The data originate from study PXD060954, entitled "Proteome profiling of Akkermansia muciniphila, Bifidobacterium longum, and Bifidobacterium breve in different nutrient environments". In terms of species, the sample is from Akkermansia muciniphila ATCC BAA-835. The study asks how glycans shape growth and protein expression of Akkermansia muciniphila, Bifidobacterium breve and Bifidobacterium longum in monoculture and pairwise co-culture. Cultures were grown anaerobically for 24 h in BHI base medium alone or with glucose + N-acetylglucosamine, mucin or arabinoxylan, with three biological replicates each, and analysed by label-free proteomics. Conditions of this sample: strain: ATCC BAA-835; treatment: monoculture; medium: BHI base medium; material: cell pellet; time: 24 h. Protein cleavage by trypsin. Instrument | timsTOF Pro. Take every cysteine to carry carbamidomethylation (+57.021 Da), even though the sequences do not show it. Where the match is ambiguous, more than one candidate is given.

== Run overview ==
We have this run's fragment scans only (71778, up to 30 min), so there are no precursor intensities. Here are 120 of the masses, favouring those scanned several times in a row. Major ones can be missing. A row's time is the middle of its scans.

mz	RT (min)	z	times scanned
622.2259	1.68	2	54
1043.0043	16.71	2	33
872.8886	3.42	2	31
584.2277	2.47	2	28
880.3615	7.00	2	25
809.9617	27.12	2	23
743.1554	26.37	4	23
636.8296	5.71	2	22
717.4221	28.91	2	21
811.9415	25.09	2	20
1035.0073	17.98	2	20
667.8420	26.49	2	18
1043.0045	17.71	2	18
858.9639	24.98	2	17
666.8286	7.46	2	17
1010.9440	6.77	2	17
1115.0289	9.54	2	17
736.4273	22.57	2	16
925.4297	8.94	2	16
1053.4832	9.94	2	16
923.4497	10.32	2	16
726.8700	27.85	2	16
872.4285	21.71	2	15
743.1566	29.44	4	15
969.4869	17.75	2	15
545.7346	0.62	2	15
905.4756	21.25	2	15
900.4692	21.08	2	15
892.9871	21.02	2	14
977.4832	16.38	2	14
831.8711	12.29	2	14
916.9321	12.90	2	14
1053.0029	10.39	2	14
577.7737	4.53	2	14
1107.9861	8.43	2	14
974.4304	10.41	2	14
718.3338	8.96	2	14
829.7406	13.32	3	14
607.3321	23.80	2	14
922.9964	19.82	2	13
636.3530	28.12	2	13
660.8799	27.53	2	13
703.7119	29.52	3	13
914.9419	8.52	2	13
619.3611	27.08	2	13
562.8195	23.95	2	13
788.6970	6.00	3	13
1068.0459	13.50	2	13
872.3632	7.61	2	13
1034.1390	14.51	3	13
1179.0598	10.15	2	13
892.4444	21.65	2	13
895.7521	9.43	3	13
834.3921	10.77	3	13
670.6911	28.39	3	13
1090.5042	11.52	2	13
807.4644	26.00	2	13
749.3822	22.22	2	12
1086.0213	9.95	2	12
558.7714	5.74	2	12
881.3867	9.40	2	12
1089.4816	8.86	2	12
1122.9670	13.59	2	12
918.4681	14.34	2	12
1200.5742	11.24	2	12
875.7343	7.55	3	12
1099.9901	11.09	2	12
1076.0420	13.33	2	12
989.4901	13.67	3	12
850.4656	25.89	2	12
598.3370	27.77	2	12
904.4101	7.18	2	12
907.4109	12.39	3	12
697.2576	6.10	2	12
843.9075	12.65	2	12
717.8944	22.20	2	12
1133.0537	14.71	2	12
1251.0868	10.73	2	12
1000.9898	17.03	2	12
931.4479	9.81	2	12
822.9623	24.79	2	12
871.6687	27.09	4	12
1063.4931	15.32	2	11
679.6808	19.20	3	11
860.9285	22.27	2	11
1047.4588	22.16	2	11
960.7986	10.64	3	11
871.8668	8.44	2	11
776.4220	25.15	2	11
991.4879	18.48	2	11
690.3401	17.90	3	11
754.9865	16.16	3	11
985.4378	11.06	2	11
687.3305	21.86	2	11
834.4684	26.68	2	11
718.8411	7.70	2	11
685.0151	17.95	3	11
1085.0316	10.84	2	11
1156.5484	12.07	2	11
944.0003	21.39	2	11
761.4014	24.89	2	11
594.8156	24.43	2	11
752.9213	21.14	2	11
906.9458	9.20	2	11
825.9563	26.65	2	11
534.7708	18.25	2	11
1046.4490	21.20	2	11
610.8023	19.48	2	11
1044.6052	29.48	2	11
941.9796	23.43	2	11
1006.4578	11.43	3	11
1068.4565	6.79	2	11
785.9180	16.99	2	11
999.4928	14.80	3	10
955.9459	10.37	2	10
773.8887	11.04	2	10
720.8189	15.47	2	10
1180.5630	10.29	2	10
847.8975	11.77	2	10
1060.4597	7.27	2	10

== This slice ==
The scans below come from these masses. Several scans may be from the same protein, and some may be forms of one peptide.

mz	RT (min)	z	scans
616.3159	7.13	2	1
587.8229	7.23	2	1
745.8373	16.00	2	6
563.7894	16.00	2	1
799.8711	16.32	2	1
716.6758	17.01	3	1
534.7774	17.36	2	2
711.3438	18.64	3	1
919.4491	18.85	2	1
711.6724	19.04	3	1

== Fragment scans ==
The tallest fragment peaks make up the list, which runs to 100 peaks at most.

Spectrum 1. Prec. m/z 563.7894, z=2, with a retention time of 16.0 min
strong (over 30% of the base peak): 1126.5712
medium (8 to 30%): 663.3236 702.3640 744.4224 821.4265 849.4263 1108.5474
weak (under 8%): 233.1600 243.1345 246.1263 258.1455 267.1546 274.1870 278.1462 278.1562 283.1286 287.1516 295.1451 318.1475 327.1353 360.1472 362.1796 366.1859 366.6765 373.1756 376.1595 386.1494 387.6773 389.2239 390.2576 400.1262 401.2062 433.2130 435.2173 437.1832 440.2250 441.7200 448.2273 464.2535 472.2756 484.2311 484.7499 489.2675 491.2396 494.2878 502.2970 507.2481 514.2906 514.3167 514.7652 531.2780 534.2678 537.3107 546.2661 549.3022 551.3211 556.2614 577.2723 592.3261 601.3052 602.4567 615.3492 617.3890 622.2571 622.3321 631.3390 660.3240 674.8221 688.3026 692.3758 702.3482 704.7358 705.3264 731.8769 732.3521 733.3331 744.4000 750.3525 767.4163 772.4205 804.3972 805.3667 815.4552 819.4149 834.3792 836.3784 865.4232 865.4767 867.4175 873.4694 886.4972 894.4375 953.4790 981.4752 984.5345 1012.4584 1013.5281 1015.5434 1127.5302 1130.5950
Best candidate: RFMIDSVMK
Confidence: highly likely, 90%
Other possibilities: -
From: Putative sigma E regulatory protein, MucB/RseB (Amuc_1499, B2UL48)
Peaks accounted for: 278.1562 (y2), 287.1516 (b2-NH3), 366.6765 (b6-H2O(2+)), 435.2173 (b3), 464.2535 (y4), 531.2780 (b4-NH3), 663.3236 (b5), 692.3758 (y6), 732.3521 (b6-H2O), 733.3331 (b6-NH3), 750.3525 (b6), 849.4263 (b7), 1126.5712 (prec)

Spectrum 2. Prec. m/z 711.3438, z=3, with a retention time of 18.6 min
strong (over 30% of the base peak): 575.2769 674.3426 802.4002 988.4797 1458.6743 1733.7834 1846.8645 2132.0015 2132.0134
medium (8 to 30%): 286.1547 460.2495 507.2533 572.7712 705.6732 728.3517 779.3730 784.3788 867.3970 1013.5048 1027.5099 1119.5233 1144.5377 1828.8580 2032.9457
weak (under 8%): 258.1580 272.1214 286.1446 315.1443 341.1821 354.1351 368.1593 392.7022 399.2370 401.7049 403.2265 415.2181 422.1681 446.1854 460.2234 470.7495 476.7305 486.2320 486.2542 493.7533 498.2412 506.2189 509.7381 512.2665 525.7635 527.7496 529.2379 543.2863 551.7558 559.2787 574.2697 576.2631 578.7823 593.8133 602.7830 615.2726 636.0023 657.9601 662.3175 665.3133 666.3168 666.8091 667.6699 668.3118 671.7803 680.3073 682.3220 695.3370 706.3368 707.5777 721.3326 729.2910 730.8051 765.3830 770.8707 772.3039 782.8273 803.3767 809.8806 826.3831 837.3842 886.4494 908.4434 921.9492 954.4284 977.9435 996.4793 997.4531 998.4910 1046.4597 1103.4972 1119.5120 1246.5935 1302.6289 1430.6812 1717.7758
Best candidate: VWIDKENGAMWQVDGIDR
Confidence: almost certain, 99%
Other possibilities: -
From: Putative sigma E regulatory protein, MucB/RseB (Amuc_1499, B2UL48)
Peaks accounted for: 258.1580 (a2), 272.1214 (internal VDG), 286.1547 (b2), 315.1443 (internal WQ), 392.7022 (y7-H2O(2+)), 399.2370 (b3), 401.7049 (y7(2+)), 403.2265 (y3), 446.1854 (internal MWQ), 460.2495 (y4), 486.2320 (y8-NH3(2+)), 486.2542 (internal IDKE), 507.2533 (b9(2+)), 529.2379 (internal WQVD), 543.2863 (internal WIDK), 551.7558 (y9-NH3(2+)), 572.7712 (b10(2+)), 575.2769 (y5), 674.3426 (y6), 705.6732 (prec-NH3(3+)), 721.3326 (b12-NH3(2+)), 770.8707 (b13-NH3(2+)), 779.3730 (b13(2+)), 802.4002 (y7), 809.8806 (y14(2+)), 867.3970 (y15(2+)), 921.9492 (b16(2+)), 988.4797 (y8), 996.4793 (b9-NH3), 1013.5048 (b9), 1119.5233 (y9), 1144.5377 (b10), 1430.6812 (a12), 1458.6743 (b12), 1733.7834 (y15), 1828.8580 (y16-H2O), 1846.8645 (y16), 2032.9457 (y17), 2132.0134 (prec)

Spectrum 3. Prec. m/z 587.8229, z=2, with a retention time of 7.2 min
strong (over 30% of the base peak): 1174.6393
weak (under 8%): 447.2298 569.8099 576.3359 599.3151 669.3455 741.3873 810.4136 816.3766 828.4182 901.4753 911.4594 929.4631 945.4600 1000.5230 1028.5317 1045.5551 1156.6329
Best candidate: IVRDDAASTVK
Confidence: almost certain, 99%
Other possibilities: -
From: Putative sigma E regulatory protein, MucB/RseB (Amuc_1499, B2UL48)
Peaks accounted for: 576.3359 (y6), 599.3151 (b5), 741.3873 (b7), 810.4136 (b8-H2O), 828.4182 (b8), 901.4753 (a9), 911.4594 (b9-H2O), 929.4631 (b9), 945.4600 (y9-NH3), 1028.5317 (b10), 1174.6393 (prec)

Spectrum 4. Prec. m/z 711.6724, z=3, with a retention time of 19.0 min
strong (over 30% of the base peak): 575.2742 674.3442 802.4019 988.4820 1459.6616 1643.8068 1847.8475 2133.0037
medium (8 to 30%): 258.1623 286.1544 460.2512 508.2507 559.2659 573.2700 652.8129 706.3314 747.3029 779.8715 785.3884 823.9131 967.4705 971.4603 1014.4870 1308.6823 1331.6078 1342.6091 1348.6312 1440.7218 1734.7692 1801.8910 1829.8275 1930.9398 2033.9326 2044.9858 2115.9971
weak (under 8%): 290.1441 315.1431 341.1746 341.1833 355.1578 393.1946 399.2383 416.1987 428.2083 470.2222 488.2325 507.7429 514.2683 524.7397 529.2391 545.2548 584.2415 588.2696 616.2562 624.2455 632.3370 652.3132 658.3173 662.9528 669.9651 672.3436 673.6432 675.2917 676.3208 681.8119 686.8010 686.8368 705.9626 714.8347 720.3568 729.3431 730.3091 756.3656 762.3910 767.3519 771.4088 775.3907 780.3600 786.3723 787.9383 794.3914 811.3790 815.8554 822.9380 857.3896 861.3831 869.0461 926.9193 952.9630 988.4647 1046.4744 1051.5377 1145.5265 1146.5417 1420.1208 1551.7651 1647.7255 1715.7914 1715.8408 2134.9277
Relative to scan 2, this peptide measures about 0.99 Da heavier. Recurring here: scan 2's b2, b3, y4, y5, y6, y7 and y8. Shifted by that mass, divided by the ion's charge: scan 2's b9 to 1014.4870, b9(2+) to 507.7429, b10 to 1145.5265, b10(2+) to 573.2700, b12 to 1459.6616.
Best candidate: VWIDKEN[Deamidated]GAMWQVDGIDR
Confidence: highly likely, 95%
Other possibilities: -
From: Putative sigma E regulatory protein, MucB/RseB (Amuc_1499, B2UL48)
Peaks accounted for: 258.1623 (a2), 286.1544 (b2), 290.1441 (y2), 315.1431 (internal WQ), 393.1946 (y7-NH3(2+)), 399.2383 (b3), 460.2512 (y4), 507.7429 (b9(2+)), 514.2683 (b4), 529.2391 (internal WQVD), 545.2548 (internal MWQV), 573.2700 (b10(2+)), 575.2742 (y5), 674.3442 (y6), 681.8119 (y12(2+)), 771.4088 (b6), 779.8715 (b13(2+)), 802.4019 (y7), 857.3896 (b15-NH3(2+)), 971.4603 (y8-NH3), 988.4820 (y8), 1014.4870 (b9), 1145.5265 (b10), 1331.6078 (b11), 1459.6616 (b12), 1734.7692 (y15), 1829.8275 (y16-H2O), 1847.8475 (y16), 2033.9326 (y17), 2133.0037 (prec)

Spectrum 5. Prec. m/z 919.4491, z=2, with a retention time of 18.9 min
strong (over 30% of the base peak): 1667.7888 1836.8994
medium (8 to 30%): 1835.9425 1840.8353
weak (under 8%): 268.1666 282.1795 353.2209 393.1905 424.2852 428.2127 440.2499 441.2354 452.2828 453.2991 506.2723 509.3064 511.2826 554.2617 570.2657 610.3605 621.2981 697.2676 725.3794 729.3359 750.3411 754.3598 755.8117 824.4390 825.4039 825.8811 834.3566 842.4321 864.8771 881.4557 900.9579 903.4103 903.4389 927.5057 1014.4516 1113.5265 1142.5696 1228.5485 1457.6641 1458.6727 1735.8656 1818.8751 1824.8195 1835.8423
Best candidate: AVPIAGTDVTYEDLSMR
Confidence: almost certain, 99%
Other possibilities: -
From: Putative sigma E regulatory protein, MucB/RseB (Amuc_1499, B2UL48)
Peaks accounted for: 268.1666 (b3), 282.1795 (internal PIA), 393.1905 (y3), 440.2499 (internal PIAGT), 452.2828 (b5), 506.2723 (y4), 509.3064 (b6), 610.3605 (b7), 621.2981 (y5), 725.3794 (b8), 729.3359 (y13(2+)), 750.3411 (y6), 824.4390 (b9), 825.4039 (y15-H2O(2+)), 825.8811 (y15-NH3(2+)), 1014.4516 (y8), 1113.5265 (y9), 1228.5485 (y10), 1457.6641 (y13), 1667.7888 (y15)

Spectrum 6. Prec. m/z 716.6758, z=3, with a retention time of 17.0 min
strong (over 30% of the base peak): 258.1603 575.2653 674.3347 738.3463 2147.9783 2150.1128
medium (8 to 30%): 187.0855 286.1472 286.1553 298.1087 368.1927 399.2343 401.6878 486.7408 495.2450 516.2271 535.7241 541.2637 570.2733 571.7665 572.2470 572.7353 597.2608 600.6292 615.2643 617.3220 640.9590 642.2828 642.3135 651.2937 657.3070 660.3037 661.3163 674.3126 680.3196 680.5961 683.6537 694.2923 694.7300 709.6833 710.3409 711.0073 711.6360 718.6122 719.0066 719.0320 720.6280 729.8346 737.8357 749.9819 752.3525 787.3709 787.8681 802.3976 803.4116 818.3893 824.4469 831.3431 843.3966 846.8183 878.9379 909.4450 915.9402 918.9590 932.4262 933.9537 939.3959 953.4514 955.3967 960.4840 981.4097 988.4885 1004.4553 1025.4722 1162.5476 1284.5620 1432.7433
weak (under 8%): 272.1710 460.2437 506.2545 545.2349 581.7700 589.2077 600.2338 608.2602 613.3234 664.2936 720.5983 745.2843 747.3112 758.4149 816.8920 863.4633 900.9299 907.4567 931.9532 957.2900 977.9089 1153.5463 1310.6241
Against scan 2, this peptide measures about 16.00 Da heavier. Shared peaks include that scan's b2, b3, y4, y5, y6, y7 and y8. Shifted by that mass, divided by the ion's charge: that scan's b13(2+) to 787.3709.
Best candidate: VWIDKENGAM[Oxidation]WQVDGIDR
Confidence: highly likely, 90%
Other possibilities: -
From: Putative sigma E regulatory protein, MucB/RseB (Amuc_1499, B2UL48)
Peaks accounted for: 258.1603 (a2), 286.1553 (b2), 399.2343 (b3), 460.2437 (y4), 571.7665 (b10-H2O(2+)), 572.2470 (b10-NH3(2+)), 575.2653 (y5), 657.3070 (y6-NH3), 674.3347 (y6), 680.3196 (y12-H2O(2+)), 711.0073 (prec-NH3(3+)), 737.8357 (b12(2+)), 787.3709 (b13(2+)), 787.8681 (b13(2+) iso1), 802.3976 (y7), 931.9532 (y16(2+)), 988.4885 (y8)

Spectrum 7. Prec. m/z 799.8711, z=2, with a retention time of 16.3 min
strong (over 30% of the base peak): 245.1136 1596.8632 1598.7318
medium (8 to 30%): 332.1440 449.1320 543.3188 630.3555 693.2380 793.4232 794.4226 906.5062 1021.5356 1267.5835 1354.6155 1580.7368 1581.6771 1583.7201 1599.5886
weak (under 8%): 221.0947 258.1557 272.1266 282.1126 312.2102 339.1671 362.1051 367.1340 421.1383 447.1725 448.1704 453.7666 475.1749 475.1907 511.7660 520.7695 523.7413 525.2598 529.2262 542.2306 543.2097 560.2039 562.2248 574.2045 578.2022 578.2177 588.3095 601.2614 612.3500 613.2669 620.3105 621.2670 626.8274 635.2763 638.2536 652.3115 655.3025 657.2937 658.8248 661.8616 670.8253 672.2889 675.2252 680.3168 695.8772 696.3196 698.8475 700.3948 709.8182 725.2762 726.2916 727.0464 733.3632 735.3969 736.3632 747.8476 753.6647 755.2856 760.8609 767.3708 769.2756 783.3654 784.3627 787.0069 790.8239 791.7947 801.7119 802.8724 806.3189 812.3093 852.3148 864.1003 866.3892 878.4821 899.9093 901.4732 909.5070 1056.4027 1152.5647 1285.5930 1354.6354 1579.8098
Best candidate: RTVSVSYIDMDSPE
Confidence: almost certain, 99%
Other possibilities: -
From: Putative sigma E regulatory protein, MucB/RseB (Amuc_1499, B2UL48)
Peaks accounted for: 245.1136 (y2), 258.1557 (b2), 332.1440 (y3), 447.1725 (y4), 449.1320 (internal DMDS), 543.3188 (b5), 560.2039 (y5-H2O), 578.2177 (y5), 612.3500 (b6-H2O), 630.3555 (b6), 675.2252 (y6-H2O), 693.2380 (y6), 793.4232 (b7), 794.4226 (b7 iso1), 806.3189 (y7), 906.5062 (b8), 1021.5356 (b9), 1056.4027 (y9), 1152.5647 (b10), 1267.5835 (b11), 1354.6354 (b12), 1598.7318 (prec)

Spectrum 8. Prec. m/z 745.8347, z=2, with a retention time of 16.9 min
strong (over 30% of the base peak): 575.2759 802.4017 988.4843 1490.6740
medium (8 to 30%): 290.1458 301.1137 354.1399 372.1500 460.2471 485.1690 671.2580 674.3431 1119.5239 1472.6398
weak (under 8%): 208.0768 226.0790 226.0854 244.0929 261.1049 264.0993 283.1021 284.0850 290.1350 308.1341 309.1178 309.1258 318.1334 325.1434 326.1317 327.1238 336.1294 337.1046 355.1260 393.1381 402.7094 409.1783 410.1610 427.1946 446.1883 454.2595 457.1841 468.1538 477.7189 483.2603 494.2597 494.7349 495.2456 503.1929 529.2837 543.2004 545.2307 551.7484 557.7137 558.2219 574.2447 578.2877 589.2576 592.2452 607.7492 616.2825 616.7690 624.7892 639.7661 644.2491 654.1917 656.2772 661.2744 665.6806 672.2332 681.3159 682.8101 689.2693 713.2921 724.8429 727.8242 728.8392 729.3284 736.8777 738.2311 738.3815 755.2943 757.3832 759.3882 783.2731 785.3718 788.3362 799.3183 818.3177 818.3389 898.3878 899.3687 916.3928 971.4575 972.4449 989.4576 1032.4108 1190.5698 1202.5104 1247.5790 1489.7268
Relative to scan 2, the neutral mass is about 641.35 Da lighter. Shared peaks include scan 2's y4, y5, y6, y7, y8 and y9. Moved by the same mass: that scan's b9 to 372.1500 (b4 here), b10 to 503.1929 (b5 here).
Best candidate: ENGAMWQVDGIDR
Confidence: almost certain, 99%
Other possibilities: -
From: Putative sigma E regulatory protein, MucB/RseB (Amuc_1499, B2UL48)
Peaks accounted for: 226.0854 (b2-H2O), 244.0929 (b2), 283.1021 (b3-H2O), 284.0850 (b3-NH3), 290.1458 (y2), 301.1137 (b3), 354.1399 (b4-H2O), 355.1260 (b4-NH3), 372.1500 (b4), 446.1883 (internal MWQ), 460.2471 (y4), 503.1929 (b5), 551.7484 (y9-NH3(2+)), 575.2759 (y5), 661.2744 (a6), 671.2580 (b6-H2O), 674.3431 (y6), 681.3159 (y12(2+)), 689.2693 (b6), 785.3718 (y7-NH3), 799.3183 (b7-H2O), 802.4017 (y7), 898.3878 (b8-H2O), 899.3687 (b8-NH3), 916.3928 (b8), 971.4575 (y8-NH3), 988.4843 (y8), 1119.5239 (y9), 1190.5698 (y10), 1247.5790 (y11), 1490.6740 (prec)

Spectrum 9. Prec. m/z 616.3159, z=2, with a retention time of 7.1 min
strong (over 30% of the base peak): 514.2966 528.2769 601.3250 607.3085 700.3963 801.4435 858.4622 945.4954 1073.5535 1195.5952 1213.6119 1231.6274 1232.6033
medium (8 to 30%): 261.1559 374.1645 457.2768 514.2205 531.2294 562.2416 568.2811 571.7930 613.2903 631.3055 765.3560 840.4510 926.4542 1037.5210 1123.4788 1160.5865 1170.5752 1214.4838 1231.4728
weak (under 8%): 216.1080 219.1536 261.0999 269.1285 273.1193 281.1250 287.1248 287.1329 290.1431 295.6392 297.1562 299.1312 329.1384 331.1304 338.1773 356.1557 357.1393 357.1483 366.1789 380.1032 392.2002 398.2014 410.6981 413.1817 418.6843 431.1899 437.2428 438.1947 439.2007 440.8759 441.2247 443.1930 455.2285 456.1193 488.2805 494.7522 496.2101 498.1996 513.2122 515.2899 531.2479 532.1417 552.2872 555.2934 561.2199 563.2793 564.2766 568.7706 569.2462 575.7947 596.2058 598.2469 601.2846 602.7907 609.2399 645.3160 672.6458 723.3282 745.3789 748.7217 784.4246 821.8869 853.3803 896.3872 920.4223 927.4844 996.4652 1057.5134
Best candidate: ASQSGTVSGPAAAK
Confidence: almost certain, 99%
Other possibilities: -
From: 5-formyltetrahydrofolate cyclo-ligase (Amuc_1761, B2UMM3)
Peaks accounted for: 269.1285 (b3-H2O), 273.1193 (internal QSG), 287.1329 (b3), 297.1562 (internal GPAA), 356.1557 (b4-H2O), 357.1393 (b4-NH3), 374.1645 (b4), 413.1817 (b5-H2O), 431.1899 (b5), 457.2768 (y5), 514.2205 (b6-H2O), 514.2966 (y6), 528.2769 (y12-H2O(2+)), 571.7930 (y13-H2O(2+)), 601.3250 (y7), 607.3085 (prec-H2O(2+)), 613.2903 (b7-H2O), 631.3055 (b7), 700.3963 (y8), 784.4246 (y9-NH3), 801.4435 (y9), 840.4510 (y10-H2O), 858.4622 (y10), 927.4844 (y11-H2O), 945.4954 (y11), 996.4652 (b12-H2O), 1073.5535 (y12), 1160.5865 (y13), 1231.6274 (prec)

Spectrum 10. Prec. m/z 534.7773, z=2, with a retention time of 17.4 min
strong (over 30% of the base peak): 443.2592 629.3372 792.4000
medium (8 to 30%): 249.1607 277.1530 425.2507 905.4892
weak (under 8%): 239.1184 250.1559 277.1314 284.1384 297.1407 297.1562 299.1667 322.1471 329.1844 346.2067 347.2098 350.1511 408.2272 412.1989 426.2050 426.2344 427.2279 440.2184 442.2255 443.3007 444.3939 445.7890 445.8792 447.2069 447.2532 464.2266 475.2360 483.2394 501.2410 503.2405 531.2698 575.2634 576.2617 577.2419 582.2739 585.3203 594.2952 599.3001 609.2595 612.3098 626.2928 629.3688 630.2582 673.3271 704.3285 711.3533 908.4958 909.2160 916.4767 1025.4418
Best candidate: YLYWPQAK
Confidence: almost certain, 99%
Other possibilities: -
From: Putative sigma E regulatory protein, MucB/RseB (Amuc_1499, B2UL48)
Peaks accounted for: 249.1607 (a2), 277.1530 (b2), 284.1384 (internal WP), 297.1562 (internal PQA), 329.1844 (y3-NH3), 346.2067 (y3), 350.1511 (internal YW), 412.1989 (internal WPQ), 425.2507 (y4-H2O), 426.2344 (y4-NH3), 440.2184 (b3), 443.2592 (y4), 612.3098 (y5-NH3), 626.2928 (b4), 629.3372 (y5), 792.4000 (y6), 905.4892 (y7)

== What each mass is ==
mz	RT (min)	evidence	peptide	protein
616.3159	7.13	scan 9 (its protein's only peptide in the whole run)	ASQSGTVSGPAAAK	5-formyltetrahydrofolate cyclo-ligase (B2UMM3) (rests on one peptide)
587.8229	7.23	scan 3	IVRDDAASTVK	Putative sigma E regulatory protein, MucB/RseB (B2UL48)
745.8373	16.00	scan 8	ENGAMWQVDGIDR	Putative sigma E regulatory protein, MucB/RseB (B2UL48)
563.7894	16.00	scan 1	RFMIDSVMK	Putative sigma E regulatory protein, MucB/RseB (B2UL48)
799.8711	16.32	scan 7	RTVSVSYIDMDSPE	Putative sigma E regulatory protein, MucB/RseB (B2UL48)
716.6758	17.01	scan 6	VWIDKENGAM[Oxidation]WQVDGIDR	Putative sigma E regulatory protein, MucB/RseB (B2UL48)
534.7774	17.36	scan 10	YLYWPQAK	Putative sigma E regulatory protein, MucB/RseB (B2UL48)
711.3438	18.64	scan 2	VWIDKENGAMWQVDGIDR	Putative sigma E regulatory protein, MucB/RseB (B2UL48)
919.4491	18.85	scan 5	AVPIAGTDVTYEDLSMR	Putative sigma E regulatory protein, MucB/RseB (B2UL48)
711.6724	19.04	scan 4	VWIDKEN[Deamidated]GAMWQVDGIDR	Putative sigma E regulatory protein, MucB/RseB (B2UL48)

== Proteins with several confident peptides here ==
- Scans 1, 2, 3, 4, 5, 6, 7, 8 and 10: 7 peptides of Putative sigma E regulatory protein, MucB/RseB (Amuc_1499, B2UL48). These scans cover residues 116-151, 175-192, 199-207 and 230-243 of its 243 residues.